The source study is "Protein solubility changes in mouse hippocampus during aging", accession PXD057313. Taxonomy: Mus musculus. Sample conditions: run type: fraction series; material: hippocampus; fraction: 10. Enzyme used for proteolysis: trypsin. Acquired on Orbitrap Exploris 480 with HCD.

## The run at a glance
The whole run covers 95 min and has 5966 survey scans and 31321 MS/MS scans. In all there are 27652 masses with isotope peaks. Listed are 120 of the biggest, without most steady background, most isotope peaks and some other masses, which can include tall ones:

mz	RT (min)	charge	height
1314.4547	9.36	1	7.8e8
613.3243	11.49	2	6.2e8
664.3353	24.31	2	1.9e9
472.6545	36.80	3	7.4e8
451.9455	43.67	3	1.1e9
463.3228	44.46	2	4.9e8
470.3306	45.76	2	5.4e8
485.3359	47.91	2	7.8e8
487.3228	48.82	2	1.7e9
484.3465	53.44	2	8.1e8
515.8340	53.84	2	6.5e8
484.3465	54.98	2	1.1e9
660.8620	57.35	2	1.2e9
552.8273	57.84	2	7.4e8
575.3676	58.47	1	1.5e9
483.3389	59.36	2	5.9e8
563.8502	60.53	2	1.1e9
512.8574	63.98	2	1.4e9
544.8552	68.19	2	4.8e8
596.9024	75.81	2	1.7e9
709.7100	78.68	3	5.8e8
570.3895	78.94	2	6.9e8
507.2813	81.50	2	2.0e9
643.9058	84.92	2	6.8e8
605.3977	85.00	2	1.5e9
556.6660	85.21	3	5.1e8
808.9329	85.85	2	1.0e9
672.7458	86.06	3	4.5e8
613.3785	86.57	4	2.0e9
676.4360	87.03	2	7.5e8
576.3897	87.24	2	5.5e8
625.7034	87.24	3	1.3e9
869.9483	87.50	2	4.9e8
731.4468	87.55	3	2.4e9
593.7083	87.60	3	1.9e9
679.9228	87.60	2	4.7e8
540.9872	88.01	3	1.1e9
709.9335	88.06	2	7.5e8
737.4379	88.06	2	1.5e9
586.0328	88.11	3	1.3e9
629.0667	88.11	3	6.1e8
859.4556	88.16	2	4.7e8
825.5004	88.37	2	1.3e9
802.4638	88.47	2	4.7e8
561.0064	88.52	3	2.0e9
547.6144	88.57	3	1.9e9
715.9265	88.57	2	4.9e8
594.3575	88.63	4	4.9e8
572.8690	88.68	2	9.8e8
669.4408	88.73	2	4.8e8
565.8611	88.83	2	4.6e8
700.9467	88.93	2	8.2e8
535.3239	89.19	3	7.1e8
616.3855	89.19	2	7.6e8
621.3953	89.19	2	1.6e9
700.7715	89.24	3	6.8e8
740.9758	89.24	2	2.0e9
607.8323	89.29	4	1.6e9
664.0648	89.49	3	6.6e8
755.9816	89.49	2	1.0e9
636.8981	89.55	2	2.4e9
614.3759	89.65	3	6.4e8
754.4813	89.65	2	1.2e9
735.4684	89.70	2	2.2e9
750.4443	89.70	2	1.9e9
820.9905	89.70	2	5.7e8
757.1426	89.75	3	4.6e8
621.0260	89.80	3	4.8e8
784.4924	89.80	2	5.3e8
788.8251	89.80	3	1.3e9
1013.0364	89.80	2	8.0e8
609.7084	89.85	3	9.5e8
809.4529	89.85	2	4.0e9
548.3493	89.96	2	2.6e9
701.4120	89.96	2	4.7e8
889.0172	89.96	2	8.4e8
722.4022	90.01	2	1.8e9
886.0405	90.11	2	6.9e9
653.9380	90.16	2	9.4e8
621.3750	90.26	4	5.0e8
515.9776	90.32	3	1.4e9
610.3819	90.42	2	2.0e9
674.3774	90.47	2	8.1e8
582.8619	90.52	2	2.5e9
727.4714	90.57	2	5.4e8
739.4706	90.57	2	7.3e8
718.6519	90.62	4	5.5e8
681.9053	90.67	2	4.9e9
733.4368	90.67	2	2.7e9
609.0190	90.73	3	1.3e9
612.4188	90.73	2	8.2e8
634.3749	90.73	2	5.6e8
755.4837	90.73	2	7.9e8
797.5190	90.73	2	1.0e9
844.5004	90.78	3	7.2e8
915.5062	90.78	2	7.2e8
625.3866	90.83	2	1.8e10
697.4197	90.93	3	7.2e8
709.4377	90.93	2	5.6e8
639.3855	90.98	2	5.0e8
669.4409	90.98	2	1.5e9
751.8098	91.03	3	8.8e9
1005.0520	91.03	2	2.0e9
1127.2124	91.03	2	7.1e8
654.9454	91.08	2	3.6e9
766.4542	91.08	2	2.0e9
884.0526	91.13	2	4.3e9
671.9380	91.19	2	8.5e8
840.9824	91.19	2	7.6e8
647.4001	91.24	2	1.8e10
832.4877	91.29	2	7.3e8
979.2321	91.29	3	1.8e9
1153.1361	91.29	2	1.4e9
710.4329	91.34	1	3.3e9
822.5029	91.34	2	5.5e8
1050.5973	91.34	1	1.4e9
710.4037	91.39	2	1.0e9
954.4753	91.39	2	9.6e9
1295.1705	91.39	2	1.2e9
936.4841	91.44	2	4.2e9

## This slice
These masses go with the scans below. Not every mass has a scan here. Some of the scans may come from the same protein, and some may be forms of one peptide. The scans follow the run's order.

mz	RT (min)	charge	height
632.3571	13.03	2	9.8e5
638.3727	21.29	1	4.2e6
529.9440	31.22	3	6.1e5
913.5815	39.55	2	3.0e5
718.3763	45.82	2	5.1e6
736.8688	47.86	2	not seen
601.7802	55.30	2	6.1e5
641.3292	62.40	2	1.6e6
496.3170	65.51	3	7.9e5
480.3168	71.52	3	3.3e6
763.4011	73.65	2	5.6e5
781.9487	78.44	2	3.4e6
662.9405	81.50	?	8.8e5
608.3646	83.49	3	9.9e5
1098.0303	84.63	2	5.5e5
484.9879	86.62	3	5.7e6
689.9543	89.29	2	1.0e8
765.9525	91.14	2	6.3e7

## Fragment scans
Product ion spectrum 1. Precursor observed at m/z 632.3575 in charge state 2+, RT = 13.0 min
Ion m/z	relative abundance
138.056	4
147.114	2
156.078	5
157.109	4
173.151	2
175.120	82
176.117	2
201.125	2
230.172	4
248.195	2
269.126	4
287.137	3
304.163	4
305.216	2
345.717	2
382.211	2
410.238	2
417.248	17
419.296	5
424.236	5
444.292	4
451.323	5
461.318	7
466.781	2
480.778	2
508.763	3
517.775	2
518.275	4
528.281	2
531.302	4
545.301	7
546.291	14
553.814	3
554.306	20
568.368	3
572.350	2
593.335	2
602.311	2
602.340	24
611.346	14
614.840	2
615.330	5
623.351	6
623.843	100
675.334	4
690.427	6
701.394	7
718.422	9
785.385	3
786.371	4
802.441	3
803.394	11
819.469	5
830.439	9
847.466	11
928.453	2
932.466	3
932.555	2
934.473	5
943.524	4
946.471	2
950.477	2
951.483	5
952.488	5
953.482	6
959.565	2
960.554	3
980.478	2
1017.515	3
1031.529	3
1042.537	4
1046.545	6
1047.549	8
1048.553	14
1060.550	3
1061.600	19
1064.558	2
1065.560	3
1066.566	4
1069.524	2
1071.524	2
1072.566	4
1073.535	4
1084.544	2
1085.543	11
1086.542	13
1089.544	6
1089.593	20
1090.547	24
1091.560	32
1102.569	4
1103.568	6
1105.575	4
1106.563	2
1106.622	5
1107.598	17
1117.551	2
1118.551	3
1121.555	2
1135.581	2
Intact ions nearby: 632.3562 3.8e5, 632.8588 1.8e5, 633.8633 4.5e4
Suggested sequence: (+304.21)-RQEELER, 0.98
Marked peaks:
| m/z | ion |
|---|---|
| 157.109 | y1-H2O |
| 175.120 | y1 |
| 287.137 | y2-NH3 |
| 304.163 | y2 |
| 305.216 | intact tag |
| 417.248 | y3 |
| 424.236 | b4^2 |
| 461.318 | b1 |
| 480.778 | b5^2 |
| 528.281 | y4-H2O |
| 545.301 | b6^2 |
| 546.291 | y4 |
| 572.350 | b2-NH3 |
| 623.351 | p-H2O^2 |
| 623.843 | p-NH3^2 |
| 675.334 | y5 |
| 690.427 | a3 |
| 701.394 | b3-NH3 |
| 718.422 | b3 |
| 785.385 | y6-H2O |
| 786.371 | y6-NH3 |
| 803.394 | y6 |
| 819.469 | a4 |
| 830.439 | b4-NH3 |
| 847.466 | b4 |
| 932.555 | a5 |
| 943.524 | b5-NH3 |
| 960.554 | b5 |
| 1061.600 | a6 |
| 1072.566 | b6-NH3 |
| 1089.593 | b6 |

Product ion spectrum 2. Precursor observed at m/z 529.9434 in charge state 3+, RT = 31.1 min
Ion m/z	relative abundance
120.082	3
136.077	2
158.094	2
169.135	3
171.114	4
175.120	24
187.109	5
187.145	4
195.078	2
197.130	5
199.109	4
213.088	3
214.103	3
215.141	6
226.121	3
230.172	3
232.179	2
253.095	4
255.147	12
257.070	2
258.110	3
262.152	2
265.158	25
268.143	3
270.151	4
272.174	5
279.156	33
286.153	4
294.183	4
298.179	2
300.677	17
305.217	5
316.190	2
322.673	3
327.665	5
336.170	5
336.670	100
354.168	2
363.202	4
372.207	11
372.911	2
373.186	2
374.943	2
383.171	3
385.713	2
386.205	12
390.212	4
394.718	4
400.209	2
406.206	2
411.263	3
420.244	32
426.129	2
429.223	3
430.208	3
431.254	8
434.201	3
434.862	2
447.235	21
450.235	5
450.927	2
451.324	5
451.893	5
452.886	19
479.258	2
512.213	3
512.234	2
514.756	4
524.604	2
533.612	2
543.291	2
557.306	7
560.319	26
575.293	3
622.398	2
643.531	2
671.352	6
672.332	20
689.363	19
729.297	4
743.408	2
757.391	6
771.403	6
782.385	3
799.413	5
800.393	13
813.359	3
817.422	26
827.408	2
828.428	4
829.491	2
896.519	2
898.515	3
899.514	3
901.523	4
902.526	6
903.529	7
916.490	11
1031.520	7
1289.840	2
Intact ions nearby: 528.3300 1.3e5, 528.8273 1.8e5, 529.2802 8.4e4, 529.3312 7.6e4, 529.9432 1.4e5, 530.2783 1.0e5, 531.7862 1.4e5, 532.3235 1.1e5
Suggested sequence: (+304.21)-DHDVQELGSQR, 0.99
Marked peaks:
| m/z | ion |
|---|---|
| 158.094 | y1-NH3 |
| 171.114 | LG internal |
| 175.120 | y1 |
| 253.095 | HD internal |
| 258.110 | QE internal |
| 270.151 | b2-H2O^2 |
| 279.156 | b2^2 |
| 286.153 | y2-NH3 |
| 305.217 | intact tag |
| 327.665 | b3-H2O^2 |
| 336.670 | b3^2 |
| 373.186 | y3-NH3 |
| 386.205 | b4^2 |
| 390.212 | y3 |
| 400.209 | y7-H2O^2 |
| 420.244 | b1 |
| 429.223 | y4-H2O |
| 430.208 | y4-NH3 |
| 447.235 | y4 |
| 450.235 | b5^2 |
| 514.756 | b6^2 |
| 543.291 | y5-NH3 |
| 557.306 | b2 |
| 560.319 | y5 |
| 671.352 | y6-H2O |
| 672.332 | b3 |
| 689.363 | y6 |
| 743.408 | a4 |
| 771.403 | b4 |
| 799.413 | y7-H2O |
| 800.393 | y7-NH3 |
| 817.422 | y7 |
| 916.490 | y8 |
| 1031.520 | y9 |

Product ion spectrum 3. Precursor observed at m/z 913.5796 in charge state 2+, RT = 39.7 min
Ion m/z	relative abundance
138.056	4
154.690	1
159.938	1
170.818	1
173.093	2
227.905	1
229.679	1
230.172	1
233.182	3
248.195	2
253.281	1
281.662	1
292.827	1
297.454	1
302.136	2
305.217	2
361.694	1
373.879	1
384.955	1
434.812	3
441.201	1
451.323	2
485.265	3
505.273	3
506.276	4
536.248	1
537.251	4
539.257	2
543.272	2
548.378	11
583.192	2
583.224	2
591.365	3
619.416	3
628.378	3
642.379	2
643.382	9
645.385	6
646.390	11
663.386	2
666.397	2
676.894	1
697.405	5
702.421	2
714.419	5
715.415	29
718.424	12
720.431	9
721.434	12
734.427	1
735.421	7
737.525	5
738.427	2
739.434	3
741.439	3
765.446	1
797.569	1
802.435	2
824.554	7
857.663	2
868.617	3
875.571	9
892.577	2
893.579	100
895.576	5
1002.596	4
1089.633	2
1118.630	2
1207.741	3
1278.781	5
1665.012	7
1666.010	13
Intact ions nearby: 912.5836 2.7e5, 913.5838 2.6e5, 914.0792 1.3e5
Suggested sequence: (+304.21)-K(+304.21)SPGTQAPK(+304.21), 0.90
Marked peaks:
| m/z | ion |
|---|---|
| 305.217 | intact tag |
| 451.323 | y1 |
| 548.378 | y2 |
| 619.416 | y3 |
| 737.525 | b1 |
| 824.554 | b2 |
| 1002.596 | y7 |
| 1089.633 | y8 |
| 1207.741 | b6 |
| 1278.781 | b7 |

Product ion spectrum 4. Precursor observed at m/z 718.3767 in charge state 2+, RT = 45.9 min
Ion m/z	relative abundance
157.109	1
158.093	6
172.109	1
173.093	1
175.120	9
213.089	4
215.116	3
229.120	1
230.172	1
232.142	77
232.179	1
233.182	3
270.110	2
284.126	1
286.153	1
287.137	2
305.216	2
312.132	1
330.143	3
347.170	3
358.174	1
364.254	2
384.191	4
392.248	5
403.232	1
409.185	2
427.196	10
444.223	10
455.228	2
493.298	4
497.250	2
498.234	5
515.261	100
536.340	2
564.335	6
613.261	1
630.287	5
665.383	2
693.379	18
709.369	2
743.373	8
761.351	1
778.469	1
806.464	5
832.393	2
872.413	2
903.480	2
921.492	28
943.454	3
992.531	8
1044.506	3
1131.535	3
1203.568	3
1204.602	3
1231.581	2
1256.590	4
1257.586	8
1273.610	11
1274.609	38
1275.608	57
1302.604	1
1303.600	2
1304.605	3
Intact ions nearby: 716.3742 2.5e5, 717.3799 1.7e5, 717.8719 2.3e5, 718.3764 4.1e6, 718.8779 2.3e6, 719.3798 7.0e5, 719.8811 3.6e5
Suggested sequence: (+304.21)-STAEIDAPDGR, 0.99
Marked peaks:
| m/z | ion |
|---|---|
| 157.109 | y1-H2O |
| 158.093 | y1-NH3 |
| 173.093 | TA internal |
| 175.120 | y1 |
| 213.089 | PD internal |
| 215.116 | y2-NH3 |
| 229.120 | ID internal |
| 232.142 | y2 |
| 270.110 | PDG internal |
| 284.126 | DAP internal |
| 305.216 | intact tag |
| 330.143 | y3-NH3 |
| 347.170 | y3 |
| 364.254 | a1 |
| 392.248 | b1 |
| 427.196 | y4-NH3 |
| 444.223 | y4 |
| 493.298 | b2 |
| 497.250 | y5-H2O |
| 498.234 | y5-NH3 |
| 515.261 | y5 |
| 536.340 | a3 |
| 564.335 | b3 |
| 613.261 | y6-NH3 |
| 630.287 | y6 |
| 665.383 | a4 |
| 693.379 | b4 |
| 709.369 | p-H2O^2 |
| 743.373 | y7 |
| 778.469 | a5 |
| 806.464 | b5 |
| 872.413 | y8 |
| 903.480 | b6-H2O |
| 921.492 | b6 |
| 943.454 | y9 |
| 992.531 | b7 |
| 1044.506 | y10 |
| 1204.602 | b9 |

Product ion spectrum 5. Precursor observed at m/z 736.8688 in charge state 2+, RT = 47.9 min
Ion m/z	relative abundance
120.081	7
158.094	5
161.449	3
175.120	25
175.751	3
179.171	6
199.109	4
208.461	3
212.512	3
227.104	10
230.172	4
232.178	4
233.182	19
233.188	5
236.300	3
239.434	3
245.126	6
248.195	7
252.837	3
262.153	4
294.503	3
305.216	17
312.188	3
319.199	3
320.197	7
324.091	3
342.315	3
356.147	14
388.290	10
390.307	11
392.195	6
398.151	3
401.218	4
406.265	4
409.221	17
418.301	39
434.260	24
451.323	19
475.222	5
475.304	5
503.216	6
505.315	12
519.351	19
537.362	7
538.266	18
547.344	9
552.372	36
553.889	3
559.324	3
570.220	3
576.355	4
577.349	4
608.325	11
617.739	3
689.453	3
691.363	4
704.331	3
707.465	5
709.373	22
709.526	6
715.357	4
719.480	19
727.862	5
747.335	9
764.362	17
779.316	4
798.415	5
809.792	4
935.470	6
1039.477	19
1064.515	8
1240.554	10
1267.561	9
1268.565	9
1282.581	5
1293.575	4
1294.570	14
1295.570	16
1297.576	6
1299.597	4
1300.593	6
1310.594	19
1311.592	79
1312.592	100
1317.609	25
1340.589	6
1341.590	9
Suggested sequence: (+304.21)-ESSTPEEFSR, 0.99
Marked peaks:
| m/z | ion |
|---|---|
| 120.081 | imm(F) |
| 158.094 | y1-NH3 |
| 175.120 | y1 |
| 245.126 | y2-NH3 |
| 262.153 | y2 |
| 305.216 | intact tag |
| 356.147 | PEE internal |
| 392.195 | y3-NH3 |
| 406.265 | a1 |
| 409.221 | y3 |
| 434.260 | b1 |
| 503.216 | PEEF internal |
| 538.266 | y4 |
| 608.325 | b3 |
| 691.363 | b4-H2O |
| 709.373 | b4 |
| 727.862 | p-H2O^2 |
| 747.335 | y6-NH3 |
| 764.362 | y6 |
| 935.470 | b6 |
| 1039.477 | y9 |
| 1064.515 | b7 |

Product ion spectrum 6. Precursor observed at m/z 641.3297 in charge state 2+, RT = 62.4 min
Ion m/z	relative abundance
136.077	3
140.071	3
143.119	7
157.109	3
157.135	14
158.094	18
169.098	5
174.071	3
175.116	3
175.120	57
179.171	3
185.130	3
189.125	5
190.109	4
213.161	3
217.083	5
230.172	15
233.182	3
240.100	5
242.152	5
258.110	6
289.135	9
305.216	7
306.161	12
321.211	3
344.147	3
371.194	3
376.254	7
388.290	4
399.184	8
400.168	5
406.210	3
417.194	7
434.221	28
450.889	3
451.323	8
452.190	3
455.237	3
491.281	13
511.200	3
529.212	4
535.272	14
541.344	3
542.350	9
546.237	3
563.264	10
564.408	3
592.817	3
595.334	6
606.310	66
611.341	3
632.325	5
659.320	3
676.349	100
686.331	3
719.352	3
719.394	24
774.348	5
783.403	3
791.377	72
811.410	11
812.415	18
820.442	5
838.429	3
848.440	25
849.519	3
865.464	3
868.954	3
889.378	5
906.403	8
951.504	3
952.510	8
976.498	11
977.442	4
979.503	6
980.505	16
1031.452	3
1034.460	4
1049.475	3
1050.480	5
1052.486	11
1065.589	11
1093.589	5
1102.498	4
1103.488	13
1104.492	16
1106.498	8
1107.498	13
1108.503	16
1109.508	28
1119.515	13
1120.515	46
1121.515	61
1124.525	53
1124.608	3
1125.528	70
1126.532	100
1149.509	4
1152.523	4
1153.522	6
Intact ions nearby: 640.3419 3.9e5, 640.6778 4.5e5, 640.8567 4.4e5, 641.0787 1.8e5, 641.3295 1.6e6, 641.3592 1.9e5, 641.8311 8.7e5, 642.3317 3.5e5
Suggested sequence: (+304.21)-ADDIEQMR, 0.99
Marked peaks:
| m/z | ion |
|---|---|
| 157.109 | y1-H2O |
| 158.094 | y1-NH3 |
| 175.120 | y1 |
| 289.135 | y2-NH3 |
| 305.216 | intact tag |
| 306.161 | y2 |
| 344.147 | DDI internal |
| 371.194 | IEQ internal |
| 376.254 | b1 |
| 417.194 | y3-NH3 |
| 434.221 | y3 |
| 491.281 | b2 |
| 546.237 | y4-NH3 |
| 563.264 | y4 |
| 606.310 | b3 |
| 632.325 | p-H2O^2 |
| 659.320 | y5-NH3 |
| 676.349 | y5 |
| 719.394 | b4 |
| 774.348 | y6-NH3 |
| 791.377 | y6 |
| 820.442 | a5 |
| 848.440 | b5 |
| 889.378 | y7-NH3 |
| 906.403 | y7 |
| 976.498 | b6 |

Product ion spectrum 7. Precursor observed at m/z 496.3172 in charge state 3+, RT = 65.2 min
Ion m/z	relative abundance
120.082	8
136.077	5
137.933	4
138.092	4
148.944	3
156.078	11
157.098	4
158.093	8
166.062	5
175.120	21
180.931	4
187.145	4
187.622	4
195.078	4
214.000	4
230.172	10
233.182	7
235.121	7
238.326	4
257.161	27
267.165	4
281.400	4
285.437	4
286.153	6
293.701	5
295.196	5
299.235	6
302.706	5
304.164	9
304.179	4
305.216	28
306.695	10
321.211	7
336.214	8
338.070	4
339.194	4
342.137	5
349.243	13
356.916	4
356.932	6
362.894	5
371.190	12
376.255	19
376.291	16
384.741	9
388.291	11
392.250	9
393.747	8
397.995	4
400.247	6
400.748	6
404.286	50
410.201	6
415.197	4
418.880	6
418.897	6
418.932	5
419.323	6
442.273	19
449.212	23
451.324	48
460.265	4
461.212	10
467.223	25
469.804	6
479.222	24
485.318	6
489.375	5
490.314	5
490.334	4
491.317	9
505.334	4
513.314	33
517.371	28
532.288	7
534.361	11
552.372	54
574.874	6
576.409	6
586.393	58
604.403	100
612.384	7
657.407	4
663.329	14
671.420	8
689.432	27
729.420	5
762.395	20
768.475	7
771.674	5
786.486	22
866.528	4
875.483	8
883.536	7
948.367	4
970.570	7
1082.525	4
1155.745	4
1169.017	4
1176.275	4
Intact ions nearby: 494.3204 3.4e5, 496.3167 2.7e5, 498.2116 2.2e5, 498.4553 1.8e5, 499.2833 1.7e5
Suggested sequence: (+304.21)-VLSPPHTK(+304.21), 0.99
Marked peaks:
| m/z | ion |
|---|---|
| 235.121 | PH internal |
| 305.216 | intact tag |
| 336.214 | y3-H2O^2 |
| 376.291 | a1 |
| 384.741 | y4-H2O^2 |
| 393.747 | y4^2 |
| 404.286 | b1 |
| 442.273 | y5^2 |
| 451.324 | y1 |
| 489.375 | a2 |
| 490.314 | p-H2O^3 |
| 517.371 | b2 |
| 534.361 | y2-H2O |
| 552.372 | y2 |
| 576.409 | a3 |
| 586.393 | b3-H2O |
| 604.403 | b3 |
| 671.420 | y3-H2O |
| 689.432 | y3 |
| 768.475 | y4-H2O |
| 786.486 | y4 |
| 883.536 | y5 |
| 970.570 | y6 |

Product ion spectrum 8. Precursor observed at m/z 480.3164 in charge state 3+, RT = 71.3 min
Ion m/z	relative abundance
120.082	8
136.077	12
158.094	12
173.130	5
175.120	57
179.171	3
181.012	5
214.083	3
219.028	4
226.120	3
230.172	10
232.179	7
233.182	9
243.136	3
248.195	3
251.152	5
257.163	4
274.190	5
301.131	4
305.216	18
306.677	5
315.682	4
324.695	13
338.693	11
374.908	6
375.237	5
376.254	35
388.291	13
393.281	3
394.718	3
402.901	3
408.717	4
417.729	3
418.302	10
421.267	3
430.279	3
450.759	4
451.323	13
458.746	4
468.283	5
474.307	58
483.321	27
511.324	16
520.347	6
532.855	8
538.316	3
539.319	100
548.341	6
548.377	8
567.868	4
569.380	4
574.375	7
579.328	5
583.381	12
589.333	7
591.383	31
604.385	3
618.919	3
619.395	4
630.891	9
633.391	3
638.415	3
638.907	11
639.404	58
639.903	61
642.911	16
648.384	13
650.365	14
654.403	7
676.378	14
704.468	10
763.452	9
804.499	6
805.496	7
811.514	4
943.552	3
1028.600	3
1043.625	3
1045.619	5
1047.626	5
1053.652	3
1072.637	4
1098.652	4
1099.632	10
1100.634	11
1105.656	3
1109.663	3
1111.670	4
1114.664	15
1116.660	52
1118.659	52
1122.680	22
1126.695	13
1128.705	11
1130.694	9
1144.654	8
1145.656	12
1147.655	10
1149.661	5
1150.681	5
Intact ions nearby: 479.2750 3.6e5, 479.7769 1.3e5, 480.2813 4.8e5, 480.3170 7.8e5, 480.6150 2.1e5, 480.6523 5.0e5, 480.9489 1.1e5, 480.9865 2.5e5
Suggested sequence: (+304.21)-LK(+304.21)DVTVR, 0.95
Marked peaks:
| m/z | ion |
|---|---|
| 158.094 | y1-NH3 |
| 175.120 | y1 |
| 257.163 | y2-NH3 |
| 274.190 | y2 |
| 305.216 | intact tag |
| 375.237 | y3 |
| 418.302 | b1 |
| 474.307 | y4 |
| 483.321 | b3^2 |
| 511.324 | y6^2 |
| 532.855 | b4^2 |
| 574.375 | b5-H2O^2 |
| 583.381 | b5^2 |
| 589.333 | y5 |

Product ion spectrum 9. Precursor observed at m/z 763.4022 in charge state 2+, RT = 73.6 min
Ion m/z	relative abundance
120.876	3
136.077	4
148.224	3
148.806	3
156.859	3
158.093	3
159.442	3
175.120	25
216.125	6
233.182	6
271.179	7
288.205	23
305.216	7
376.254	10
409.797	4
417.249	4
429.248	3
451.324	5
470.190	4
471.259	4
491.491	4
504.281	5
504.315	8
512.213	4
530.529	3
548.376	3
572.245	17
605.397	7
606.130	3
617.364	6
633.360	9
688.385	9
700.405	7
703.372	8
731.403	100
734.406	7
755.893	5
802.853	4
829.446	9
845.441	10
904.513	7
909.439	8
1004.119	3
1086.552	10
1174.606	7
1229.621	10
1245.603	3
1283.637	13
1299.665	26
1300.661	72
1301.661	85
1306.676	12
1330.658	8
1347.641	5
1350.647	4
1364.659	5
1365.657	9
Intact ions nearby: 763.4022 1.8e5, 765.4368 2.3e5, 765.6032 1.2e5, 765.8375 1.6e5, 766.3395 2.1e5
Suggested sequence: (+304.21)-AQEEM(+15.99)ISELR, 0.99
Marked peaks:
| m/z | ion |
|---|---|
| 158.093 | y1-NH3 |
| 175.120 | y1 |
| 271.179 | y2-NH3 |
| 288.205 | y2 |
| 305.216 | intact tag |
| 376.254 | b1 |
| 417.249 | y3 |
| 504.281 | y4 |
| 504.315 | b2 |
| 617.364 | y5 |
| 633.360 | b3 |
| 700.405 | y6-CH4SO |
| 731.403 | p-CH4SO^2 |
| 829.446 | y7-CH4SO |
| 845.441 | b5-CH4SO |
| 909.439 | b5 |
| 1086.552 | y9-CH4SO |
| 1174.606 | b8-CH4SO |

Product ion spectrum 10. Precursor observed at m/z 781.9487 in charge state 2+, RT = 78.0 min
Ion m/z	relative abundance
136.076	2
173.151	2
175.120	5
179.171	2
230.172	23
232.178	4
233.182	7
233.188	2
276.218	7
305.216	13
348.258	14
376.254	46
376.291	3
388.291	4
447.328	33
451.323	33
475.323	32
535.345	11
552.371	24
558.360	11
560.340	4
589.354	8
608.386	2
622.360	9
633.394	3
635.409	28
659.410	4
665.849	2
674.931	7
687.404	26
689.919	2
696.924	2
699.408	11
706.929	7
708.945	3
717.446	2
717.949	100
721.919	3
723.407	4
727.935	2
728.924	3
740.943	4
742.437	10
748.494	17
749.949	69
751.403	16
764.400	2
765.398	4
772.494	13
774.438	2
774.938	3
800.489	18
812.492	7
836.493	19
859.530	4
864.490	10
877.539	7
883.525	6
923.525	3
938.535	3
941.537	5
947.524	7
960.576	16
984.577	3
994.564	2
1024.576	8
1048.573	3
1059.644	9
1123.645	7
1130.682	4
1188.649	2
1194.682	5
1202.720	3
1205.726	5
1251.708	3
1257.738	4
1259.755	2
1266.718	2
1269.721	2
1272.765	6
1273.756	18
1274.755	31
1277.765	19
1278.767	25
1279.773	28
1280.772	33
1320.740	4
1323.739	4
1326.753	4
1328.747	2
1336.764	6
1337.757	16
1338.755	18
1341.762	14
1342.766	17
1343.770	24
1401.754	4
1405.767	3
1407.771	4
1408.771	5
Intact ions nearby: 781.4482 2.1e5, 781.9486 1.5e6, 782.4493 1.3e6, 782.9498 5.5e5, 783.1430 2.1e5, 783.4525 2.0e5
Suggested sequence: (+304.21)-AVM(+15.99)EIM(+15.99)TK(+304.21), 0.99
Marked peaks:
| m/z | ion |
|---|---|
| 305.216 | intact tag |
| 348.258 | a1 |
| 376.254 | b1 |
| 447.328 | a2 |
| 451.323 | y1 |
| 475.323 | b2 |
| 535.345 | y2-NH3 |
| 552.371 | y2 |
| 558.360 | b3-CH4SO |
| 622.360 | b3 |
| 635.409 | y3-CH4SO |
| 687.404 | b4-CH4SO |
| 699.408 | y3 |
| 723.407 | a4 |
| 748.494 | y4-CH4SO |
| 749.949 | p-CH4SO^2 |
| 751.403 | b4 |
| 800.489 | b5-CH4SO |
| 812.492 | y4 |
| 836.493 | a5 |
| 864.490 | b5 |
| 877.539 | y5-CH4SO |
| 923.525 | y5-H2O |
| 941.537 | y5 |
| 947.524 | b6-CH4SO |
| 1024.576 | y6-CH4SO |
| 1048.573 | b7-CH4SO |
| 1123.645 | y7-CH4SO |

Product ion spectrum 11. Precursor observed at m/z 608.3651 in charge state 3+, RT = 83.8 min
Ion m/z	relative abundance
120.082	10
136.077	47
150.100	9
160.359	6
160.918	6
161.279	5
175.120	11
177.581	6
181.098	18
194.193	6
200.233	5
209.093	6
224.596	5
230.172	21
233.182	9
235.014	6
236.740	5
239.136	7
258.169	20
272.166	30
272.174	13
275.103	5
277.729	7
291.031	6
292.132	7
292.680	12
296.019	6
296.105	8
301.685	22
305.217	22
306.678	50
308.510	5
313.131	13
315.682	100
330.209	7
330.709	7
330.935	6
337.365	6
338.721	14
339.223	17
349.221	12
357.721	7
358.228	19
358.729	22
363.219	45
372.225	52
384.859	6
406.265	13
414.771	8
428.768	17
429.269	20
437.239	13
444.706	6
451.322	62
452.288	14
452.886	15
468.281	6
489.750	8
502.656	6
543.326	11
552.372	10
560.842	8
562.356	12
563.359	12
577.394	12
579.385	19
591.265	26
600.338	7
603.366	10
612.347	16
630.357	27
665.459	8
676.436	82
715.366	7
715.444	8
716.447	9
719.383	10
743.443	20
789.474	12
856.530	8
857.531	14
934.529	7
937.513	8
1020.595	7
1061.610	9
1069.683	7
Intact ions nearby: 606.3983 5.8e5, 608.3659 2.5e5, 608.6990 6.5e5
Suggested sequence: (+304.21)-THSLLYQPQK(+304.21), 0.99
Marked peaks:
| m/z | ion |
|---|---|
| 136.077 | imm(Y) |
| 272.166 | b2^2 |
| 292.132 | YQ internal |
| 305.217 | intact tag |
| 306.678 | b3-H2O^2 |
| 315.682 | b3^2 |
| 330.209 | y3-NH3^2 |
| 338.721 | y3^2 |
| 363.219 | b4-H2O^2 |
| 372.225 | b4^2 |
| 406.265 | b1 |
| 428.768 | b5^2 |
| 451.322 | y1 |
| 543.326 | b2 |
| 562.356 | y2-NH3 |
| 579.385 | y2 |
| 612.347 | b3-H2O |
| 630.357 | b3 |
| 676.436 | y3 |
| 715.444 | a4 |
| 743.443 | b4 |
| 856.530 | b5 |

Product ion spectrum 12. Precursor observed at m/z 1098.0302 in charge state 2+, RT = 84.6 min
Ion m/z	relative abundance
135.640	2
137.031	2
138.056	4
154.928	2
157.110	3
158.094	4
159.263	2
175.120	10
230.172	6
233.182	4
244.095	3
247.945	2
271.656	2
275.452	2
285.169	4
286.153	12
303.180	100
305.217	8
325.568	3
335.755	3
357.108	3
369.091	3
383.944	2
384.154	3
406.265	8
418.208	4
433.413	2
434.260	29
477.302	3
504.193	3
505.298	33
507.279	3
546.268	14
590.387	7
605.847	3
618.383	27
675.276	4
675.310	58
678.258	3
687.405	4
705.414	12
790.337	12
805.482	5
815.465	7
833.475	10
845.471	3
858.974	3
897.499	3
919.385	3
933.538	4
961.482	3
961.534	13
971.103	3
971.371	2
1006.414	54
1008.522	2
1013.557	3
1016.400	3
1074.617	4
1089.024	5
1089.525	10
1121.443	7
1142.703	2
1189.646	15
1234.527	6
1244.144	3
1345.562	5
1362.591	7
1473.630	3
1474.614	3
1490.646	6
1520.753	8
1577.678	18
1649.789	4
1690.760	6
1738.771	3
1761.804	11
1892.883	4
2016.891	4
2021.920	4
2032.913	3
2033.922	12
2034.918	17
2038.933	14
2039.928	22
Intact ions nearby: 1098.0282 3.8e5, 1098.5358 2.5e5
Suggested sequence: (+304.21)-EALSQQLDSEDEQDQR, 0.99
Marked peaks:
| m/z | ion |
|---|---|
| 157.110 | y1-H2O |
| 158.094 | y1-NH3 |
| 175.120 | y1 |
| 244.095 | QD internal |
| 285.169 | y2-H2O |
| 286.153 | y2-NH3 |
| 303.180 | y2 |
| 305.217 | intact tag |
| 406.265 | a1 |
| 418.208 | y3 |
| 434.260 | b1 |
| 477.302 | a2 |
| 505.298 | b2 |
| 546.268 | y4 |
| 590.387 | a3 |
| 618.383 | b3 |
| 675.310 | y5 |
| 687.405 | b4-H2O |
| 705.414 | b4 |
| 790.337 | y6 |
| 805.482 | a5 |
| 815.465 | b5-H2O |
| 833.475 | b5 |
| 919.385 | y7 |
| 933.538 | a6 |
| 961.534 | b6 |
| 1006.414 | y8 |
| 1074.617 | b7 |
| 1089.024 | p-H2O^2 |
| 1089.525 | p-NH3^2 |
| 1121.443 | y9 |
| 1189.646 | b8 |
| 1234.527 | y10 |
| 1345.562 | y11-NH3 |
| 1362.591 | y11 |
| 1473.630 | y12-NH3 |
| 1490.646 | y12 |
| 1520.753 | b11 |
| 1577.678 | y13 |
| 1649.789 | b12 |
| 1690.760 | y14 |
| 1761.804 | y15 |
| 1892.883 | b14 |

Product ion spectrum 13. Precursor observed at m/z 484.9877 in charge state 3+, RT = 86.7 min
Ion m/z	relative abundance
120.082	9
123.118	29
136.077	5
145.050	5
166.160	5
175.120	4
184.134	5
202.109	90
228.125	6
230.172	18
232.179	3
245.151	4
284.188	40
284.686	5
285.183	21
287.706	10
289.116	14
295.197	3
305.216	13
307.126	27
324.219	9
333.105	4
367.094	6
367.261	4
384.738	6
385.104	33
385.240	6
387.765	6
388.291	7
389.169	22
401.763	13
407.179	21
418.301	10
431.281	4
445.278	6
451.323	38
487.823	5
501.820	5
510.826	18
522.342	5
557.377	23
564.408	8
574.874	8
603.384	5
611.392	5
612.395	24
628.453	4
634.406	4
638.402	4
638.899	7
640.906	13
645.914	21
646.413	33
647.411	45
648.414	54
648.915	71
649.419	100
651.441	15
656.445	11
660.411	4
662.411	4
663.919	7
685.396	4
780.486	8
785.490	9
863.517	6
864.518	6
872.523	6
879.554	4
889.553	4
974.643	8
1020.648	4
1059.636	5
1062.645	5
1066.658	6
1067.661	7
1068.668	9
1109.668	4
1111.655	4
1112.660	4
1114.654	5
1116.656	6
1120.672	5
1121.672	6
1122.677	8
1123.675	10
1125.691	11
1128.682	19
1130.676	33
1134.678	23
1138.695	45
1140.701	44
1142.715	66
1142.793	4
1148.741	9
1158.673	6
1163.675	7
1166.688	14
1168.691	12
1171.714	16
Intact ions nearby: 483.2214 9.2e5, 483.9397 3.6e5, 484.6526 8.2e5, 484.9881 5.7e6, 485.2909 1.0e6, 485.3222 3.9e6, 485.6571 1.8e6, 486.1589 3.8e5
Suggested sequence: (+304.21)-LRVESLK(+304.21), 0.90
Marked peaks:
| m/z | ion |
|---|---|
| 287.706 | b2^2 |
| 305.216 | intact tag |
| 401.763 | b4^2 |
| 418.301 | b1 |
| 445.278 | b5^2 |
| 451.323 | y1 |
| 501.820 | b6^2 |
| 557.377 | b2-NH3 |
| 564.408 | y2 |
| 651.441 | y3 |
| 656.445 | b3-NH3 |
| 780.486 | y4 |
| 785.490 | b4-NH3 |
| 872.523 | b5-NH3 |
| 879.554 | y5 |
| 889.553 | b5 |

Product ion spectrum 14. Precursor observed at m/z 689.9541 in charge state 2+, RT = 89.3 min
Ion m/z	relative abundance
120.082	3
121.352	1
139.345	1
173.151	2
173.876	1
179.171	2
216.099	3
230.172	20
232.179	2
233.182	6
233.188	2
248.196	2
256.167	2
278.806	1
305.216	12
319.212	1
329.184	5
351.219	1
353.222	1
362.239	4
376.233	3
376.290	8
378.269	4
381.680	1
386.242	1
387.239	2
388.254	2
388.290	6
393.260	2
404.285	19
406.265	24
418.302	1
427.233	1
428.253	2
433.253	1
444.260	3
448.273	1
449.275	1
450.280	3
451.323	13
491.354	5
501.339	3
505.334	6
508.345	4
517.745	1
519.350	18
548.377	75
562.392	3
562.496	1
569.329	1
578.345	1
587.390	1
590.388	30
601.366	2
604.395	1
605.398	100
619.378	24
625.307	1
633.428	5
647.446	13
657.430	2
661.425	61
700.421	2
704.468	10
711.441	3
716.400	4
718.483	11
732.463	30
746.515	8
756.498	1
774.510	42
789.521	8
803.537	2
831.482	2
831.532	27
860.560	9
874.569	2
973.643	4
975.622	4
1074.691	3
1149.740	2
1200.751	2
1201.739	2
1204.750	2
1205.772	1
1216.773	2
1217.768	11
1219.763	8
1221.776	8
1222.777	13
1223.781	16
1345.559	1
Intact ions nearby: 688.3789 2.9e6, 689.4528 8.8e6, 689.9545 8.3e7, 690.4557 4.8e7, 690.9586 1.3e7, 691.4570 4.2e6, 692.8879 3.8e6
Suggested sequence: (+304.21)-TIAALPGK(+304.21), 0.99
Marked peaks:
| m/z | ion |
|---|---|
| 256.167 | IAA internal |
| 305.216 | intact tag |
| 353.222 | AALP internal |
| 378.269 | a1 |
| 406.265 | b1 |
| 451.323 | y1 |
| 491.354 | a2 |
| 501.339 | b2-H2O |
| 508.345 | y2 |
| 519.350 | b2 |
| 562.392 | a3 |
| 587.390 | y3-H2O |
| 590.388 | b3 |
| 605.398 | y3 |
| 633.428 | a4 |
| 661.425 | b4 |
| 718.483 | y4 |
| 746.515 | a5 |
| 756.498 | b5-H2O |
| 774.510 | b5 |
| 789.521 | y5 |
| 860.560 | y6 |
| 973.643 | y7 |

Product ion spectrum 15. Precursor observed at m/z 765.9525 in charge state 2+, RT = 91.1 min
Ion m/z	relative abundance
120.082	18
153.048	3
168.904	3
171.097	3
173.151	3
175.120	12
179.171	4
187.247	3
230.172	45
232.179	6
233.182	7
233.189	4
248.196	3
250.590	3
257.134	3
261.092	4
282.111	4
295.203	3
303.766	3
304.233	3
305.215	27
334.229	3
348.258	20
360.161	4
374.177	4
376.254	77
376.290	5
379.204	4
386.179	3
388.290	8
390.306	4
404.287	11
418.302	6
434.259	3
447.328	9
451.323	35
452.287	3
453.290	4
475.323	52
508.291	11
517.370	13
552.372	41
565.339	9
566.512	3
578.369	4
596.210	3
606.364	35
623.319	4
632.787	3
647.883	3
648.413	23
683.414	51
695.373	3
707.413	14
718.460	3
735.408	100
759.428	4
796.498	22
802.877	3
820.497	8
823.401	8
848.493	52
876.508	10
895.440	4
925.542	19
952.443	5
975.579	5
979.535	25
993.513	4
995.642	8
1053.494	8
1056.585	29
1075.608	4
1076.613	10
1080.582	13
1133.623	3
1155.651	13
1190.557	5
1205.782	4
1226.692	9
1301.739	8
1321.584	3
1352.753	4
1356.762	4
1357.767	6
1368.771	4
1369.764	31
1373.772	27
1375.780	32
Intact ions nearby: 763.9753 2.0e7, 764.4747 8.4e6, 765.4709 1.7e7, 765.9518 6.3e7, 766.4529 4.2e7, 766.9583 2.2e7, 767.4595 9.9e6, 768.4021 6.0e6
Against scan 10, the neutral mass is about 31.99 Da lighter. Recurring here: scan 10's b1, b2, y1 and y2.
Suggested sequence: (+304.21)-AVMEIMTK(+304.21), 0.99
Marked peaks:
| m/z | ion |
|---|---|
| 261.092 | ME internal |
| 305.215 | intact tag |
| 348.258 | a1 |
| 360.161 | VME internal |
| 374.177 | MEI internal |
| 376.254 | b1 |
| 447.328 | a2 |
| 451.323 | y1 |
| 475.323 | b2 |
| 552.372 | y2 |
| 578.369 | a3 |
| 606.364 | b3 |
| 683.414 | y3 |
| 707.413 | a4 |
| 735.408 | b4 |
| 796.498 | y4 |
| 820.497 | a5 |
| 848.493 | b5 |
| 925.542 | y5 |
| 979.535 | b6 |
| 1056.585 | y6 |
| 1080.582 | b7 |
| 1155.651 | y7 |

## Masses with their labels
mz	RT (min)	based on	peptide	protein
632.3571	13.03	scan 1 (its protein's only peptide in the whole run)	(+304.21)-RQEELER	Scamp1 (rests on one peptide)
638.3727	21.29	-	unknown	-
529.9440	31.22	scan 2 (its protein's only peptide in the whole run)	(+304.21)-DHDVQELGSQR	Pop4 (rests on one peptide)
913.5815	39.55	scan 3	(+304.21)-K(+304.21)SPGTQAPK(+304.21)	Nolc1
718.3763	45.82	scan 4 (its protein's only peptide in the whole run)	(+304.21)-STAEIDAPDGR	Dact3 (rests on one peptide)
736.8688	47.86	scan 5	(+304.21)-ESSTPEEFSR	Cit
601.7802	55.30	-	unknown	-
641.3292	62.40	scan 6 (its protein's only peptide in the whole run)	(+304.21)-ADDIEQMR	Tbc1d9b (rests on one peptide)
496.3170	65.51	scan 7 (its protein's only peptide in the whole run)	(+304.21)-VLSPPHTK(+304.21)	Ubap1 (rests on one peptide)
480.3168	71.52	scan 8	(+304.21)-LK(+304.21)DVTVR	Mprip
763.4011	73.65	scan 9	(+304.21)-AQEEM(+15.99)ISELR	Cit
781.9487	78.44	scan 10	(+304.21)-AVM(+15.99)EIM(+15.99)TK(+304.21)	Sh3gl2
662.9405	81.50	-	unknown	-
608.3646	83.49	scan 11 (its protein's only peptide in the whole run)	(+304.21)-THSLLYQPQK(+304.21)	Adgrl2 (rests on one peptide)
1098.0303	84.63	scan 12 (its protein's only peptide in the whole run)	(+304.21)-EALSQQLDSEDEQDQR	Arl13b (rests on one peptide)
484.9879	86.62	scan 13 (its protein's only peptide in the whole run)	(+304.21)-LRVESLK(+304.21)	Omp (rests on one peptide)
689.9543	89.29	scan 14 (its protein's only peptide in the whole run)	(+304.21)-TIAALPGK(+304.21)	Hdac6 (rests on one peptide)
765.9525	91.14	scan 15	(+304.21)-AVMEIMTK(+304.21)	Sh3gl2

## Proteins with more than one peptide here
- Scans 5 and 9: 2 peptides of Citron Rho-interacting kinase (Cit, P49025). These scans cover residues 845-854 and 1368-1377 of its 2055 residues.